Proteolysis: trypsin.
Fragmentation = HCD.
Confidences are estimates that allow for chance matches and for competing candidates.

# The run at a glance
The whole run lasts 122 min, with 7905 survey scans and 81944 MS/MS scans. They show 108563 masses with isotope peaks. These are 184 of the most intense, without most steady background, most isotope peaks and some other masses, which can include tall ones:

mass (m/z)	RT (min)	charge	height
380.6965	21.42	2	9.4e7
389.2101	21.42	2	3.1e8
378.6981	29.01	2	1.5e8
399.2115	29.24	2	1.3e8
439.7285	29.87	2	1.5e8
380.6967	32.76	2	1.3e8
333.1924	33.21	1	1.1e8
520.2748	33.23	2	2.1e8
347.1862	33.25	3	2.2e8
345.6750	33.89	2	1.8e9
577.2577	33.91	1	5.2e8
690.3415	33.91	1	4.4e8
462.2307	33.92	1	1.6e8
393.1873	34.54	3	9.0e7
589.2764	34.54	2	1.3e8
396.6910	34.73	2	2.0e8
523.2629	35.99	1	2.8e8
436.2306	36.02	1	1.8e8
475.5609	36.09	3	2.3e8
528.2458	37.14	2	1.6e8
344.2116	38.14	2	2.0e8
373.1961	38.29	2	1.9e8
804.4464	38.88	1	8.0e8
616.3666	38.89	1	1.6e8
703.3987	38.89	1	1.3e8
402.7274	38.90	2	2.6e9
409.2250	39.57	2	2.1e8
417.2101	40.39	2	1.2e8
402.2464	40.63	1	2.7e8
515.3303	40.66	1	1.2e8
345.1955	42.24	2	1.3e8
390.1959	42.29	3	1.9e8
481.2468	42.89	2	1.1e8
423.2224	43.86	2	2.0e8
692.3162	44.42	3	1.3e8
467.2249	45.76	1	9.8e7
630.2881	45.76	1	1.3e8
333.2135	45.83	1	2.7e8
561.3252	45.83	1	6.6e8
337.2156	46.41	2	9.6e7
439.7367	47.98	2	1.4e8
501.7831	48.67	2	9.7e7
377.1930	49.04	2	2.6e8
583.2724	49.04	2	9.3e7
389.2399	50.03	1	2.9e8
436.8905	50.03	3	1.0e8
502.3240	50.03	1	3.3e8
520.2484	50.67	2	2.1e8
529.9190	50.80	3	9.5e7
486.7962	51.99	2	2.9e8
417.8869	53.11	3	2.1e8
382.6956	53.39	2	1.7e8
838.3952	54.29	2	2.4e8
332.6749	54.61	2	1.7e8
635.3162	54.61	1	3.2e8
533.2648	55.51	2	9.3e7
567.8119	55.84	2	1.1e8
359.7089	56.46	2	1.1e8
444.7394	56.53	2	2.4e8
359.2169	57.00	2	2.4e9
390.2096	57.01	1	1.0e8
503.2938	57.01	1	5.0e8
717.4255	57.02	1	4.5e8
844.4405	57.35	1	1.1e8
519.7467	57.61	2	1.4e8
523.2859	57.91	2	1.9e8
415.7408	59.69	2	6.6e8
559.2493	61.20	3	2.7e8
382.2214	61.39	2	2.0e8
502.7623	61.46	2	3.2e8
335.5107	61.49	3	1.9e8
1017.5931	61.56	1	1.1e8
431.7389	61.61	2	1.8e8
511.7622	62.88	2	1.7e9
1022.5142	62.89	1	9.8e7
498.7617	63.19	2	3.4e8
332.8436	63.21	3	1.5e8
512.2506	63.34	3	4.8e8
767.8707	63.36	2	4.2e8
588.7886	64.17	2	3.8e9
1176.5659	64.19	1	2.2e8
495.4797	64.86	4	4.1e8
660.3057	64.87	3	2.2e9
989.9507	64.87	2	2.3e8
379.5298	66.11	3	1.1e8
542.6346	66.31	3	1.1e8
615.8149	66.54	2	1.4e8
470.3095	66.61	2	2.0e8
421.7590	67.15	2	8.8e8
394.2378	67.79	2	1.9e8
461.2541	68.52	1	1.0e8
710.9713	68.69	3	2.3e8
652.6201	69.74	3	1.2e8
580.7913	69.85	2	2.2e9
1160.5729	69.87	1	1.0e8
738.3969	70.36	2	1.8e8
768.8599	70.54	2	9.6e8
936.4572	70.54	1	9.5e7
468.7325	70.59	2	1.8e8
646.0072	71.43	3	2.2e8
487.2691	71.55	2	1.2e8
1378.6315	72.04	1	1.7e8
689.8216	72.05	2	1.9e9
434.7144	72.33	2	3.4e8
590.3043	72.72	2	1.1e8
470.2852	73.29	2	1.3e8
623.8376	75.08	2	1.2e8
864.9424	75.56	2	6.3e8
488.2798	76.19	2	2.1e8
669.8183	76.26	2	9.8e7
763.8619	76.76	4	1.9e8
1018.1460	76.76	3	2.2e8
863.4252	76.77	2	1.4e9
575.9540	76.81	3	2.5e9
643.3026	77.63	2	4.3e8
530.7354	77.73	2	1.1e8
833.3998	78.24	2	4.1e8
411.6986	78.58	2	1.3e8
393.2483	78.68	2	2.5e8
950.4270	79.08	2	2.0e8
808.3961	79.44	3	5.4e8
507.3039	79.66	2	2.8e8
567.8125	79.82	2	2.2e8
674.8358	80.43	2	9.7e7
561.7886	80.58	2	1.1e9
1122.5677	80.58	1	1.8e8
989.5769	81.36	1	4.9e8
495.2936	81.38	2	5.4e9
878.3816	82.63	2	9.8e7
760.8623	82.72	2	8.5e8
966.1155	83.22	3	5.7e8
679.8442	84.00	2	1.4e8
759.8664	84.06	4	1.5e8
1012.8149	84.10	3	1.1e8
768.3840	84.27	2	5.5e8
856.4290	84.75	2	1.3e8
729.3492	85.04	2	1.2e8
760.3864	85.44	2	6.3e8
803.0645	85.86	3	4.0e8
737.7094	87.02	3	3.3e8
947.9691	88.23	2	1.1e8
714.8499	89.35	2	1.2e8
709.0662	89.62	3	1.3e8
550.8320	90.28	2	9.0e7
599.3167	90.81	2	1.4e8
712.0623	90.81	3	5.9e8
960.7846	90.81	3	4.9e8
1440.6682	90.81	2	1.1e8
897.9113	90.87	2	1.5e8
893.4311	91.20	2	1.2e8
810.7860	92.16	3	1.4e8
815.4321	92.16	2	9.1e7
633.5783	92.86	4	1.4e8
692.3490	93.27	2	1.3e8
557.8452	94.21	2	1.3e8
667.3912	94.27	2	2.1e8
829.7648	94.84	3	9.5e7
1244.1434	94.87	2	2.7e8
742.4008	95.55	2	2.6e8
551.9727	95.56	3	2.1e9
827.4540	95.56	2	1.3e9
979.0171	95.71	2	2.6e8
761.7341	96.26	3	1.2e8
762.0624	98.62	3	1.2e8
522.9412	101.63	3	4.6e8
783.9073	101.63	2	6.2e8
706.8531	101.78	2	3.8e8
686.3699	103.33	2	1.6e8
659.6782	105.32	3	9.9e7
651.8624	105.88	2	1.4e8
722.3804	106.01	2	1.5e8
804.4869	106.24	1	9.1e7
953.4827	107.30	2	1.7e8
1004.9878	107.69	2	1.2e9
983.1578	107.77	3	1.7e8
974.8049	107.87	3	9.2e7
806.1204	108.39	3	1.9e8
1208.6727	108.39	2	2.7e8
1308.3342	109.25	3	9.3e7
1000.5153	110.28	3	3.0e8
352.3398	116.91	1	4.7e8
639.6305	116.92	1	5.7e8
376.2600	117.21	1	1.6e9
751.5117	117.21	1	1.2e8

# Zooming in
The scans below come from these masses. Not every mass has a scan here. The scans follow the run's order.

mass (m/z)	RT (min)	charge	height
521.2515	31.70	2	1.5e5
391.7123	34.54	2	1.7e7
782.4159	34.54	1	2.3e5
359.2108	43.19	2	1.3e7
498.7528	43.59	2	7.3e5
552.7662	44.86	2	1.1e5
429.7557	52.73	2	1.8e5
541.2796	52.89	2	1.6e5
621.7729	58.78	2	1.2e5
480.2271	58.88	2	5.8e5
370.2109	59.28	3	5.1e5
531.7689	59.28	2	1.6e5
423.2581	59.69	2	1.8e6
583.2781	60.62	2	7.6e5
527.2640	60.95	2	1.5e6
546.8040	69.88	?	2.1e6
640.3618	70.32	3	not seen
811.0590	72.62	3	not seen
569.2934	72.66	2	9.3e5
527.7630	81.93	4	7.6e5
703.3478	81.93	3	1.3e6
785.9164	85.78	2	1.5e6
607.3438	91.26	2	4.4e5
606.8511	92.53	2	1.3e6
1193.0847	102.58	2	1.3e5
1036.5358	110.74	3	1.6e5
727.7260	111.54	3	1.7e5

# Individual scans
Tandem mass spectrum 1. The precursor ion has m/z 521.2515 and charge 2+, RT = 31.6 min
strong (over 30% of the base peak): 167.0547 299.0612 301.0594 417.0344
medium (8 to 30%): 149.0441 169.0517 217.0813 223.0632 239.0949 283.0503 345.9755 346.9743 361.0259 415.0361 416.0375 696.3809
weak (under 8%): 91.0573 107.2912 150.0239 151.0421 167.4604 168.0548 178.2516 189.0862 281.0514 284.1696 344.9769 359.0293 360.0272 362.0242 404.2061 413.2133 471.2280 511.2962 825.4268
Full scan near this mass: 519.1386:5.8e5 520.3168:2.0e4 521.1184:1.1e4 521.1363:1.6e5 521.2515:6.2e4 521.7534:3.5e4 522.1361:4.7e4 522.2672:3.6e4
Explained peaks:
284.1696	y2 +HK
511.2962	y4 +VQ
696.3809	y6 +GQ
825.4268	y7 +E
413.2133	y7 2+
217.0813	b2 +TD
404.2061	y7-H2O 2+
189.0862	a2
Candidates, best first:
- TDEGQVQHK (70%)

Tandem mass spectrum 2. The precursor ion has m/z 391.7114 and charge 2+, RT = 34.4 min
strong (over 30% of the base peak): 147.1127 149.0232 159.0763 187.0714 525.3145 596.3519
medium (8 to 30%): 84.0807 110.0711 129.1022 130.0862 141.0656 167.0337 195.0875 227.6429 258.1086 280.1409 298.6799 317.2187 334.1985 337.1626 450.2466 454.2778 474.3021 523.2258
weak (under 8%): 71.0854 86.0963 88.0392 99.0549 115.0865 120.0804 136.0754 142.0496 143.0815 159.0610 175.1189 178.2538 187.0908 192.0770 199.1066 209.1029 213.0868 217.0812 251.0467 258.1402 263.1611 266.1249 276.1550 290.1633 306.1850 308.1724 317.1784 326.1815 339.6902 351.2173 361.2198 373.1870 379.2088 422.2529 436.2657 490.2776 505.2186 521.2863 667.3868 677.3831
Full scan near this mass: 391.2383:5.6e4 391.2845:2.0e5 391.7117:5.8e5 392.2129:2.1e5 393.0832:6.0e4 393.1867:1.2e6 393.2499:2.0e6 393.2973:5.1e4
Explained peaks:
147.1127	y1 +K
317.2187	y3 +GL
454.2778	y4 +H
227.6429	y4 2+
525.3145	y5 +A
263.1611	y5 2+
596.3519	y6 +A
298.6799	y6 2+
667.3868	y7 +A
334.1985	y7 2+
187.0714	b2 +DA
258.1086	b3 +A
523.2258	b6 +AHG
129.1022	y1-H2O
130.0862	y1-NH3
436.2657	y4-H2O
290.1633	y6-NH3 2+
505.2186	b6-H2O
88.0392	a1
159.0763	a2
115.0865	internal-AA-CO
143.0815	internal-AA
195.0875	internal-HG
209.1029	internal-AH
266.1249	internal-AHG
280.1409	internal-AAH
308.1724	internal-HGL
337.1626	internal-AAHG
379.2088	internal-AHGL
84.0807	Imm-K-NH3
86.0963	Imm-L/I
110.0711	Imm-H
Candidates, best first:
- DAAAHGLK (99%)

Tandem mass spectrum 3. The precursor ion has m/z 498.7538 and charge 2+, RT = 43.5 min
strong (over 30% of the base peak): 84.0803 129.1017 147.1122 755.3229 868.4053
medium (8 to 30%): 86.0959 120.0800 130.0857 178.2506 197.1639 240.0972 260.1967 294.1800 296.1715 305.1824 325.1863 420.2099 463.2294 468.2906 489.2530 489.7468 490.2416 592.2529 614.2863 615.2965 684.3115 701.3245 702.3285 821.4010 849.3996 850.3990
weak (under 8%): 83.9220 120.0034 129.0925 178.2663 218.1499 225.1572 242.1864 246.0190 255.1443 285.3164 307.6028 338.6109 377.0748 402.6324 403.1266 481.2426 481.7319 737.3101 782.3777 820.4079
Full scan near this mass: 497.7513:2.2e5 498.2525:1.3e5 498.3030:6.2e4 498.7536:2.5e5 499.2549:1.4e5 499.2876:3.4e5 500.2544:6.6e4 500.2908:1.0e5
Explained peaks:
147.1122	y1 +K
218.1499	y2 +A
305.1824	y3 +S
420.2099	y4 +D
755.3229	y7 +GYD
868.4053	y8 +I
242.1864	b2 +KI
850.3990	b8
129.1017	y1-H2O
130.0857	y1-NH3
737.3101	y7-H2O
225.1572	b2-NH3
489.7468	parent-H2O 2+
490.2416	parent-NH3 2+
84.0803	Imm-K-NH3
86.0959	Imm-L/I
Candidates, best first:
- KIGYDDSAK (99%)

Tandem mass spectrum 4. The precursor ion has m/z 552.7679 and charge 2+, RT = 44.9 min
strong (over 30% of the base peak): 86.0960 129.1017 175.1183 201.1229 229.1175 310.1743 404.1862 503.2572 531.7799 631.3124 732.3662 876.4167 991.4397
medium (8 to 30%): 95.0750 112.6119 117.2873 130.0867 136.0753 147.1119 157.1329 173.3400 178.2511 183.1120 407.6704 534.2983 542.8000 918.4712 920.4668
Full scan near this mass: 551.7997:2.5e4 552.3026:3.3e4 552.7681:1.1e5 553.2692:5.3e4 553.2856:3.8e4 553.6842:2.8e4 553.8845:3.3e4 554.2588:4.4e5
Explained peaks:
175.1183	y1 +R
404.1862	y3 +ND
503.2572	y4 +V
631.3124	y5 +Q
732.3662	y6 +T
876.4167	y8 +GS
991.4397	y9 +D
229.1175	b2 +LD
201.1229	a2
86.0960	Imm-L/I
Candidates, best first:
- LDGSTQVNDR (99%)

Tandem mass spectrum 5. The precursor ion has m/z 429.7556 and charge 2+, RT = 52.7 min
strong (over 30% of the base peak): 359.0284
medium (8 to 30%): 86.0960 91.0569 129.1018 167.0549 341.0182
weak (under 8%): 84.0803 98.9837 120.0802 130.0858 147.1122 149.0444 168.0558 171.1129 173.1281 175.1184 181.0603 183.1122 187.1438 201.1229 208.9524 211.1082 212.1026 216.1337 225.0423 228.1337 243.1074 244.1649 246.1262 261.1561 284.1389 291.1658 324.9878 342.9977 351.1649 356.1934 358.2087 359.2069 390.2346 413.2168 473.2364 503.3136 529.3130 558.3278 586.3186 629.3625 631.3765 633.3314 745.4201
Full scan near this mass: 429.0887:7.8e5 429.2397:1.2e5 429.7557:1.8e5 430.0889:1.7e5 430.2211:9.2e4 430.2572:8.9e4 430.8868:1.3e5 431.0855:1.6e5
Explained peaks:
147.1122	y1 +K
291.1658	y3 +GS
390.2346	y4 +V
503.3136	y5 +L
631.3765	y6 +Q
745.4201	y7 +N
228.1337	b2 +IN
356.1934	b3 +Q
129.1018	y1-H2O
130.0858	y1-NH3
216.1337	y2-H2O
211.1082	b2-NH3
84.0803	Imm-K-NH3
86.0960	Imm-L/I
Candidates, best first:
- INQLVGSK (90%)

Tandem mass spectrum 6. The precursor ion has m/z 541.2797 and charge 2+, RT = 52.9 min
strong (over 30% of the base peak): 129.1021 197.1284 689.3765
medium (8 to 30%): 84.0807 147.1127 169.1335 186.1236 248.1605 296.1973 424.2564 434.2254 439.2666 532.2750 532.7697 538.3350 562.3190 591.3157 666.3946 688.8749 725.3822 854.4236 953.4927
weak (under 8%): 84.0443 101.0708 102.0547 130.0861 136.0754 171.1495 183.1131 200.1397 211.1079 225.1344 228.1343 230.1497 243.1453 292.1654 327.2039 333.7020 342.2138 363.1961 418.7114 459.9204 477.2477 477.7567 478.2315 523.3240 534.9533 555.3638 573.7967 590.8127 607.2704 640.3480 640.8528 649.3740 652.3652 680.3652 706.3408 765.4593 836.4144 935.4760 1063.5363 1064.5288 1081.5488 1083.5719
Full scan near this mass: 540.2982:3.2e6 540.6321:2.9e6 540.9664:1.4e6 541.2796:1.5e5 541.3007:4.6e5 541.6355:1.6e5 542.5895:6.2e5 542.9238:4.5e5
Explained peaks:
147.1127	y1 +K
248.1605	y2 +T
434.2254	y4 +GE
562.3190	y5 +K
725.3822	y6 +Y
363.1961	y6 2+
854.4236	y7 +E
953.4927	y8 +V
477.2477	y8 2+
228.1343	b2 +QV
129.1021	y1-H2O
130.0861	y1-NH3
230.1497	y2-H2O
836.4144	y7-H2O
418.7114	y7-H2O 2+
935.4760	y8-H2O
211.1079	b2-NH3
101.0708	a1
200.1397	a2
532.2750	parent-H2O 2+
532.7697	parent-NH3 2+
1081.5488	parent
478.2315	internal-EYKG
84.0443	Imm-E-H2O
84.0807	Imm-K-NH3
102.0547	Imm-E
136.0754	Imm-Y
Candidates, best first:
- QVEYKGETK (99%)

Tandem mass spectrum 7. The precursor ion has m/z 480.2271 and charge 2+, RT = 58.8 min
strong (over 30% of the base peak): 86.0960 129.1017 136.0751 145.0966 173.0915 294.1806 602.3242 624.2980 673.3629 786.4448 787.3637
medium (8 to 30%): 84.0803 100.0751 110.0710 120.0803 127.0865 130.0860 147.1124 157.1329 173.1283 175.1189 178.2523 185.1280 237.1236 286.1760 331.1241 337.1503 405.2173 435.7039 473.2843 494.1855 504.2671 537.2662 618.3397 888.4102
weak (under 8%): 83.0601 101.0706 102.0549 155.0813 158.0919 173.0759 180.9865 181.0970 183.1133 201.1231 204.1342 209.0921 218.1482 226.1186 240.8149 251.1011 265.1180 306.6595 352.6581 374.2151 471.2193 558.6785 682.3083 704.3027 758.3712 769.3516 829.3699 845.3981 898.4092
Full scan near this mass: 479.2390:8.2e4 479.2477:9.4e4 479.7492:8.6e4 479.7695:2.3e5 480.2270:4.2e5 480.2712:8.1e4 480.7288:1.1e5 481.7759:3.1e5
Explained peaks:
147.1124	y1 +K
294.1806	y2 +F
537.2662	y4 +NE
624.2980	y5 +S
787.3637	y6 +Y
888.4102	y7 +T
173.0915	b2 +AT
129.1017	y1-H2O
130.0860	y1-NH3
405.2173	y3-H2O
769.3516	y6-H2O
435.7039	y7-H2O 2+
155.0813	b2-H2O
145.0966	a2
471.2193	parent-H2O 2+
237.1236	internal-TY-CO
251.1011	internal-YS
265.1180	internal-TY
331.1241	internal-SNE
494.1855	internal-YSNE
84.0803	Imm-K-NH3
102.0549	Imm-E
120.0803	Imm-F
136.0751	Imm-Y
Candidates, best first:
- ATYSNEFK (99%)

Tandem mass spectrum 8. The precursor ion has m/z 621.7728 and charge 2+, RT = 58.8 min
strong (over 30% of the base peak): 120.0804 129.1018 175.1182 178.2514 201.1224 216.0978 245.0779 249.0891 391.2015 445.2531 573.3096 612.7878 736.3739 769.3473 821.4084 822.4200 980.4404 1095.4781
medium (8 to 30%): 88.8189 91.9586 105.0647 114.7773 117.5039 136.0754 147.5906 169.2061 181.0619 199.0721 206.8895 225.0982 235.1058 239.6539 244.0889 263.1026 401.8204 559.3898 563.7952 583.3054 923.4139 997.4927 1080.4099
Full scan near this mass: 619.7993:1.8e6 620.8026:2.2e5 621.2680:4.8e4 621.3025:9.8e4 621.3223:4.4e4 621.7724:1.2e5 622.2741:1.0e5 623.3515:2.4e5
Explained peaks:
175.1182	y1 +R
445.2531	y4 +AQA
573.3096	y5 +Q
736.3739	y6 +Y
980.4404	y8 +DE
1095.4781	y9 +D
263.1026	b2 +FD
235.1058	a2
120.0804	Imm-F
136.0754	Imm-Y
Candidates, best first:
- FDDEYQAQAR (99%)

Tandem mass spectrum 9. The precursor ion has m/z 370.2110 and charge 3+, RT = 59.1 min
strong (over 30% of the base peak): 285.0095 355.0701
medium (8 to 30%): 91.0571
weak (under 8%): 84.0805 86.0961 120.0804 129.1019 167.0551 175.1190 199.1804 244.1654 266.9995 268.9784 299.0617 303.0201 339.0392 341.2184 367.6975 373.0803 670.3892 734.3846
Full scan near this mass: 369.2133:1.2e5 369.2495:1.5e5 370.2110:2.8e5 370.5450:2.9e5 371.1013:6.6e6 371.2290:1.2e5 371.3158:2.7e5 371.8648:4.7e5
Explained peaks:
175.1190	y1 +R
734.3846	y6
367.6975	y6 2+
670.3892	y6-CH4SO
84.0805	Imm-K-NH3
86.0961	Imm-L/I
120.0804	Imm-F
Candidates, best first:
- FVKPM(+15.99)ITTR (90%)

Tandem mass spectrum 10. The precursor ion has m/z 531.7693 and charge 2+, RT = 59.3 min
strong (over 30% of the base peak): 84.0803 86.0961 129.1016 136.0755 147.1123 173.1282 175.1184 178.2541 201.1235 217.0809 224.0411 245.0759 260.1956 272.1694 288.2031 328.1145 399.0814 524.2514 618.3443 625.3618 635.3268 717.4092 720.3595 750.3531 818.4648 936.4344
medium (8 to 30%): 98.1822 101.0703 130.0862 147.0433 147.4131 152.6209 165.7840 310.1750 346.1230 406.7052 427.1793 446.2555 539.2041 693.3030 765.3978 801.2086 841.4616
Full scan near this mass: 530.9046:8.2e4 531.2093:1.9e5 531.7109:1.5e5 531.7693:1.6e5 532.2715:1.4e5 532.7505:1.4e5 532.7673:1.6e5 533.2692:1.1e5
Explained peaks:
147.1123	y1 +K
260.1956	y2 +I
446.2555	y4 +AD
618.3443	y6 +AT
717.4092	y7 +V
818.4648	y8 +T
245.0759	b2 +DE
346.1230	b3 +T
129.1016	y1-H2O
130.0862	y1-NH3
328.1145	b3-H2O
427.1793	b4-H2O
217.0809	a2
84.0803	Imm-K-NH3
86.0961	Imm-L/I
Candidates, best first:
- DETVATADIK (99%)

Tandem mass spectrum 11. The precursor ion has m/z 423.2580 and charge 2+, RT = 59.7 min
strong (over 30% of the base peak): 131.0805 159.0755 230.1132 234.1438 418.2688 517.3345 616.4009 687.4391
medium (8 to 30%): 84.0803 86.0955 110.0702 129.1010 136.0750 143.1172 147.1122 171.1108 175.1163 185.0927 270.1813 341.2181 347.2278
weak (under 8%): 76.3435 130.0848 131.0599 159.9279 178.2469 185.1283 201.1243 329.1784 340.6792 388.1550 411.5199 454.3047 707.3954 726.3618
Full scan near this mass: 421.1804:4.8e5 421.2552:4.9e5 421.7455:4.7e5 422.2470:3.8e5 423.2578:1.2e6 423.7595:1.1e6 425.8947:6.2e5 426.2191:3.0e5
Explained peaks:
147.1122	y1 +K
234.1438	y2 +S
347.2278	y3 +L
418.2688	y4 +A
517.3345	y5 +V
616.4009	y6 +V
687.4391	y7 +A
159.0755	b2 +SA
230.1132	b3 +A
329.1784	b4 +V
129.1010	y1-H2O
130.0848	y1-NH3
201.1243	y4-NH3 2+
131.0805	a2
143.1172	internal-AV-CO
171.1108	internal-AV
185.1283	internal-AL
270.1813	internal-AVV
341.2181	internal-AAVV
84.0803	Imm-K-NH3
86.0955	Imm-L/I
Candidates, best first:
- SAAVVALSK (99%)

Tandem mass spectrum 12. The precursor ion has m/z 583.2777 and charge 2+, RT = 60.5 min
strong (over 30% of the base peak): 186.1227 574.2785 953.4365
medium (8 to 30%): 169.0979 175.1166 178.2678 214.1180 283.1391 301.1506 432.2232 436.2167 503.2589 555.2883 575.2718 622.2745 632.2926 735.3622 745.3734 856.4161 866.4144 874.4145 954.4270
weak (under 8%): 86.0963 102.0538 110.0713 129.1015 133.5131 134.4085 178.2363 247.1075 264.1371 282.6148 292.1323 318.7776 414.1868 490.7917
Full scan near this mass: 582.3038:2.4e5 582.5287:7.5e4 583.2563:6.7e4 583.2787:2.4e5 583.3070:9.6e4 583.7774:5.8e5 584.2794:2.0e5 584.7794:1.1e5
Explained peaks:
175.1166	y1 +R
432.2232	y3 +QE
503.2589	y4 +A
632.2926	y5 +E
745.3734	y6 +L
874.4145	y7 +E
856.4161	y7-H2O
86.0963	Imm-L/I
102.0538	Imm-E
Candidates, best first:
- QYELEAQER (99%)

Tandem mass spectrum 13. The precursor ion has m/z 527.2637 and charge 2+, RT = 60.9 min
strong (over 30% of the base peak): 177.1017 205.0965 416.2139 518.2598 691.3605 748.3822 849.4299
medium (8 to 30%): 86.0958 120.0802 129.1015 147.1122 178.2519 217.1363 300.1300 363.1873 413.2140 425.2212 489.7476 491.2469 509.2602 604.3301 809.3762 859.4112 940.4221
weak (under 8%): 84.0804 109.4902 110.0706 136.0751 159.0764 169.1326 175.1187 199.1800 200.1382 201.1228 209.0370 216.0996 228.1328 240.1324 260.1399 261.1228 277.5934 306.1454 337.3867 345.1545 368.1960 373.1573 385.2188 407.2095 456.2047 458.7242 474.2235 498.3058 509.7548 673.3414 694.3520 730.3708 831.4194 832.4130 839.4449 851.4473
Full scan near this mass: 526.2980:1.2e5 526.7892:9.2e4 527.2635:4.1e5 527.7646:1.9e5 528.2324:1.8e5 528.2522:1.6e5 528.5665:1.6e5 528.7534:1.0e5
Explained peaks:
147.1122	y1 +K
363.1873	y3 +SE
491.2469	y4 +Q
604.3301	y5 +L
691.3605	y6 +S
748.3822	y7 +G
849.4299	y8 +T
425.2212	y8 2+
205.0965	b2 +GF
306.1454	b3 +T
129.1015	y1-H2O
474.2235	y4-NH3
730.3708	y7-H2O
831.4194	y8-H2O
832.4130	y8-NH3
416.2139	y8-H2O 2+
489.7476	y9-H2O 2+
345.1545	b4-H2O
177.1017	a2
518.2598	parent-H2O 2+
159.0764	internal-TG
201.1228	internal-SL
216.0996	internal-QS
84.0804	Imm-K-NH3
86.0958	Imm-L/I
120.0802	Imm-F
Candidates, best first:
- GFTGSLQSEK (99%)

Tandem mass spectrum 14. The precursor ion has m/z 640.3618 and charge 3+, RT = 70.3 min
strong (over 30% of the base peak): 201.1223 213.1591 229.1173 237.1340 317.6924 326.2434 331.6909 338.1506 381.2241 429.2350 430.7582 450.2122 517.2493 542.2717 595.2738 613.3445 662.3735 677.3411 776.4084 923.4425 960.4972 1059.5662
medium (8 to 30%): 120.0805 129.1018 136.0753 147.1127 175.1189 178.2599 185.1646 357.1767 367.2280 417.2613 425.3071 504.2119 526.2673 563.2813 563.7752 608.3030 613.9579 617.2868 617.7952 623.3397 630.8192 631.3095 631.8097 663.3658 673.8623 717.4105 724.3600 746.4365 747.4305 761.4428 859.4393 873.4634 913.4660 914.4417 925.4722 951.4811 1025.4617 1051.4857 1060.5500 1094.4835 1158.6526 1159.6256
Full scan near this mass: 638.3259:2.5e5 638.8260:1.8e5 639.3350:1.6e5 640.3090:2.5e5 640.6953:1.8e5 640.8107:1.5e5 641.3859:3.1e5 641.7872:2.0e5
Explained peaks:
147.1127	y1 +K
873.4634	y8
960.4972	y9 +S
1059.5662	y10 +V
201.1223	b2 +LS
662.3735	b6
331.6909	b6 2+
761.4428	b7 +V
381.2241	b7 2+
430.7582	b8 2+ +V
673.8623	b13 2+
129.1018	y1-H2O
Candidates, best first:
- LSRPAHVVVSNGEVEVVK (90%)

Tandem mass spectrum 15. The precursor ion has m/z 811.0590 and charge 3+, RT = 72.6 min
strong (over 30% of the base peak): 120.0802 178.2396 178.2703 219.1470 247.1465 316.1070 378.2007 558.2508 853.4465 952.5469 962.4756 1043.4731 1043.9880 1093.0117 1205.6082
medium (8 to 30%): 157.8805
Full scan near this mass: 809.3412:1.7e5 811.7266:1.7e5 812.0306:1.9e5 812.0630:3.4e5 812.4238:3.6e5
Explained peaks:
378.2007	y4
962.4756	y9
1205.6082	y11 +DK
1043.4731	y20 2+
1093.0117	y21 2+ +V
247.1465	b2 +FV
219.1470	a2
120.0802	Imm-F
Candidates, best first:
- FVVGGDTGYTTQDKQEDVIGSSK (60%)

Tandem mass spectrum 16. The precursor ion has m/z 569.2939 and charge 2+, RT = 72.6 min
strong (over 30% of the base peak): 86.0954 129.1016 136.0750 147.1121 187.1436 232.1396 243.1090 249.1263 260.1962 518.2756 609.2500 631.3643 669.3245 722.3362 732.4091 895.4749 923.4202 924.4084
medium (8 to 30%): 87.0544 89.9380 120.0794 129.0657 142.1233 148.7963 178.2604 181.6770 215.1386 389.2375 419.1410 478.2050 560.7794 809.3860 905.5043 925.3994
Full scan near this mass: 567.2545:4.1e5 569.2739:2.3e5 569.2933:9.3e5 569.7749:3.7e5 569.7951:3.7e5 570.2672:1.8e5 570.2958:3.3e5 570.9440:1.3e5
Explained peaks:
147.1121	y1 +K
260.1962	y2 +I
389.2375	y3 +E
518.2756	y4 +E
631.3643	y5 +L
732.4091	y6 +T
895.4749	y7 +Y
129.0657	b2 +AG
243.1090	b3 +N
129.1016	y1-H2O
560.7794	parent-NH3 2+
187.1436	internal-TL-CO
215.1386	internal-TL
86.0954	Imm-L/I
87.0544	Imm-N
136.0750	Imm-Y
Candidates, best first:
- AGNYTLEEIK (99%)

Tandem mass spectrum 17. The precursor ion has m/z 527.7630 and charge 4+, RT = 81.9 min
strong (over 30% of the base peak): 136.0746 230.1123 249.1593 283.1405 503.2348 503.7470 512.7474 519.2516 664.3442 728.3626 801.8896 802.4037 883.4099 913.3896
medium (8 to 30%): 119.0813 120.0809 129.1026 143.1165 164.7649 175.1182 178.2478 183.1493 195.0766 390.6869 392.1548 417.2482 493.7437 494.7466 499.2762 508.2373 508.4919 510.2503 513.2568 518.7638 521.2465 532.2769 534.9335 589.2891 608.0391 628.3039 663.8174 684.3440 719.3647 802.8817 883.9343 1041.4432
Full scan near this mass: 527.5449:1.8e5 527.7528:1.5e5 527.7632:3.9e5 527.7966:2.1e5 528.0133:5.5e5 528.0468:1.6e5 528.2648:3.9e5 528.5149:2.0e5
Explained peaks:
175.1182	y1 +R
417.2482	y3 +LE
532.2769	y4 +D
913.3896	y7 +DEH
521.2465	y8 2+ +K
728.3626	y12 2+
801.8896	y13 2+ +F
534.9335	y13 3+
883.4099	y14 2+ +Y
589.2891	y14 3+
230.1123	b2 +TQ
390.6869	y6-H2O 2+
512.7474	y8-NH3 2+
719.3647	y12-H2O 2+
120.0809	Imm-F
136.0746	Imm-Y
Candidates, best first:
- TQLYFEATLKDEHDLER (99%)

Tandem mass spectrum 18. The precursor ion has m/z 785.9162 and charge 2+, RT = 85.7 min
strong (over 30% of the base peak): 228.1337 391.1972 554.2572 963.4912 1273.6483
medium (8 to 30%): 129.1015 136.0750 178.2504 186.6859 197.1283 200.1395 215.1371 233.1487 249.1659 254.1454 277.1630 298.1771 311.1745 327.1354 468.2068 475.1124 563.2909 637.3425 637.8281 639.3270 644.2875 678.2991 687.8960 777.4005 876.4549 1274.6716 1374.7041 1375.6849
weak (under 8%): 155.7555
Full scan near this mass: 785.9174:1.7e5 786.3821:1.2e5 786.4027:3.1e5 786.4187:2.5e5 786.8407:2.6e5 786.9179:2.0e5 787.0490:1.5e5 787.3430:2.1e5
Explained peaks:
563.2909	y4
777.4005	y6 +VD
876.4549	y7 +V
963.4912	y8 +S
1273.6483	y11 +PNV
637.3425	y11 2+
1374.7041	y12 +T
197.1283	b2 +VP
298.1771	b3 +T
Candidates, best first:
- VPTPNVSVVDLTC[+71.0371]R (90%)

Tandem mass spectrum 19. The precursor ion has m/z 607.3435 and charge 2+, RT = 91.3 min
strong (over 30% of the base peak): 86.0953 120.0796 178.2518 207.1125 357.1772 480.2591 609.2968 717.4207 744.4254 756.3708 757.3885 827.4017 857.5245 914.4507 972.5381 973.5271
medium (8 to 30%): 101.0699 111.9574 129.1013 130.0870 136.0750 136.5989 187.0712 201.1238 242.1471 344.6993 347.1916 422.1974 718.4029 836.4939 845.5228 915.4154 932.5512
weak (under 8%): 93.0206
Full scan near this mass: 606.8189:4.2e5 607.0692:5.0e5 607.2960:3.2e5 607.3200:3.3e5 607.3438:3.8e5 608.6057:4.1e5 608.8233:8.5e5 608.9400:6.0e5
Explained peaks:
347.1916	y3 +AEK
744.4254	y7
972.5381	y9 +DI
242.1471	b3 +GAL
357.1772	b4 +D
129.1013	y1-H2O
130.0870	y1-NH3
101.0699	a2
86.0953	Imm-L/I
Candidates, best first:
- GALDIGINLAEK (90%)
Looks chimeric with: EGLSAFEFASR, charge 2, m/z 607.30; its peaks: b2 187.0712, y4 480.2591, y5 609.2968, y6 756.3708, y7 827.4017

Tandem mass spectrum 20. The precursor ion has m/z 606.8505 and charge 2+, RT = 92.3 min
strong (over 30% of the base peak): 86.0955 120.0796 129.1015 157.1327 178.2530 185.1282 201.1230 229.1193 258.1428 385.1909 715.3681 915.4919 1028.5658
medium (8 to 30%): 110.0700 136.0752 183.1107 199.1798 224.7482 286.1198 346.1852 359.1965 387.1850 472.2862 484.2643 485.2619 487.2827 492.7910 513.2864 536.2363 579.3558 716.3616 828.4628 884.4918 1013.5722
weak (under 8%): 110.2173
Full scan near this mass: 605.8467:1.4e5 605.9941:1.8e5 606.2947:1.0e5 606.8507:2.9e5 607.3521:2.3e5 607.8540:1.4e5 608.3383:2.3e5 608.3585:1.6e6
Explained peaks:
472.2862	y4
715.3681	y6 +NE
828.4628	y7 +L
915.4919	y8 +S
1028.5658	y9 +I
185.1282	b2 +AL
157.1327	a2
86.0955	Imm-L/I
Candidates, best first:
- ALISLNELSPR (99%)

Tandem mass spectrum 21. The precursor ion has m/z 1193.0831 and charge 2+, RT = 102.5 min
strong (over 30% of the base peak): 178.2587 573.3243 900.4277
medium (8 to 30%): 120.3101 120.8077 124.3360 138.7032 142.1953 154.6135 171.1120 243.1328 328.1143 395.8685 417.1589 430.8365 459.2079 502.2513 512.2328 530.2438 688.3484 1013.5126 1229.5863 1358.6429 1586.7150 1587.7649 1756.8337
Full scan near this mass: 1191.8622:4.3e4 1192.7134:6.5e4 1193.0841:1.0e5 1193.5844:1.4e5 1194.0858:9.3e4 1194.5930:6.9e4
Explained peaks:
573.3243	y5
688.3484	y6 +D
900.4277	y8 +PD
1013.5126	y9 +L
1229.5863	y11 +TD
1358.6429	y12 +E
1756.8337	y16
417.1589	b4
530.2438	b5 +L
512.2328	b5-H2O
502.2513	a5
171.1120	internal-GI
243.1328	internal-EL
328.1143	internal-PDD
459.2079	internal-SEEL
Candidates, best first:
- ASEELVGIDLETDLPDDPTDLK (90%)

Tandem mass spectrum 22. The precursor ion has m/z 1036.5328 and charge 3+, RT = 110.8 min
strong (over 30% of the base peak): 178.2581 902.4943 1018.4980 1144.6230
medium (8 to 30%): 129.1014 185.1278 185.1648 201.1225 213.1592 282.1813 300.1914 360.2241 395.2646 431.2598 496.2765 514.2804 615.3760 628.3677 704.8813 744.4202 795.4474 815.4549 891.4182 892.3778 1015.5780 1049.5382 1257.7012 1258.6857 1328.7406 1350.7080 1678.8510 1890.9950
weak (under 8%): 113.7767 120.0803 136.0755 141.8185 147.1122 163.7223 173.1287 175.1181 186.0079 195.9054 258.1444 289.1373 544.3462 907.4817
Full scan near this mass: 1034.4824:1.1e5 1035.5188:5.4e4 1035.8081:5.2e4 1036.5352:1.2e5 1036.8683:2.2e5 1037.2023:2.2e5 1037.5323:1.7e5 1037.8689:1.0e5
Explained peaks:
147.1122	y1 +K
360.2241	y3 +NV
431.2598	y4 +A
544.3462	y5 +L
615.3760	y6 +A
744.4202	y7 +E
815.4549	y8 +A
902.4943	y9 +S
1015.5780	y10 +L
1144.6230	y11 +E
1257.7012	y12 +I
1328.7406	y13 +A
213.1592	b2 +VI
300.1914	b3 +S
129.1014	y1-H2O
282.1813	b3-H2O
395.2646	b4-H2O
185.1648	a2
173.1287	internal-IS-CO
185.1278	internal-AI
201.1225	internal-IS
120.0803	Imm-F
136.0755	Imm-Y
Candidates, best first:
- VISIVDVSYGGENGFNQAIELSAEALANVK (90%)

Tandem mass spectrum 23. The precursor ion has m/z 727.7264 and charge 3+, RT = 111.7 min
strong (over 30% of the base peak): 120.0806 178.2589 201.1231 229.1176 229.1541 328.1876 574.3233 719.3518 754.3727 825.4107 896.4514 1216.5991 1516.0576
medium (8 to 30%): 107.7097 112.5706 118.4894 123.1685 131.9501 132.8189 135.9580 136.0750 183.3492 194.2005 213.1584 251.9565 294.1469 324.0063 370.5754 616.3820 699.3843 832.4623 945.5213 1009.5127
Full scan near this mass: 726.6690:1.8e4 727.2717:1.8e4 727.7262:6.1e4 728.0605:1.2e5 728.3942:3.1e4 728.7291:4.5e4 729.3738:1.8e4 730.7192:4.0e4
Explained peaks:
294.1469	y2 +M(+15.99)K
754.3727	y6
825.4107	y7 +A
896.4514	y8 +A
229.1176	b2 +DI
328.1876	b3 +V
574.3233	b5 +FV
201.1231	a2
213.1584	internal-IV
120.0806	Imm-F
Candidates, best first:
- DIVFVQQTGLALAAAEFLM(+15.99)K (90%)

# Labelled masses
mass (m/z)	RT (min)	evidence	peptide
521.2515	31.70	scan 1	TDEGQVQHK (uncertain)
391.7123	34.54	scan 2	DAAAHGLK
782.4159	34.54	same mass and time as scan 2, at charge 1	DAAAHGLK
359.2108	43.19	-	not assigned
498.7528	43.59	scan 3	KIGYDDSAK
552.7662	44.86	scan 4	LDGSTQVNDR
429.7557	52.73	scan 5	INQLVGSK
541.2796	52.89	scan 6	QVEYKGETK
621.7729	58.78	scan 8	FDDEYQAQAR
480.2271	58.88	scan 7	ATYSNEFK
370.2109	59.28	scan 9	FVKPM(+15.99)ITTR
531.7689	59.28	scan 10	DETVATADIK
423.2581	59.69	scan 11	SAAVVALSK
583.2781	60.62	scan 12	QYELEAQER
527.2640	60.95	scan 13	GFTGSLQSEK
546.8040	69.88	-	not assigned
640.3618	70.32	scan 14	LSRPAHVVVSNGEVEVVK
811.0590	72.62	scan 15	FVVGGDTGYTTQDKQEDVIGSSK (uncertain)
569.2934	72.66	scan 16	AGNYTLEEIK
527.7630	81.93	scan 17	TQLYFEATLKDEHDLER
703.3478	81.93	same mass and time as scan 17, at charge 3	TQLYFEATLKDEHDLER
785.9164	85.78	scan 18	VPTPNVSVVDLTC[+71.0371]R
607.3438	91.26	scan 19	GALDIGINLAEK
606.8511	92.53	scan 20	ALISLNELSPR
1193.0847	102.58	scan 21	ASEELVGIDLETDLPDDPTDLK
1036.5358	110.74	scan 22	VISIVDVSYGGENGFNQAIELSAEALANVK
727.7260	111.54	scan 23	DIVFVQQTGLALAAAEFLM(+15.99)K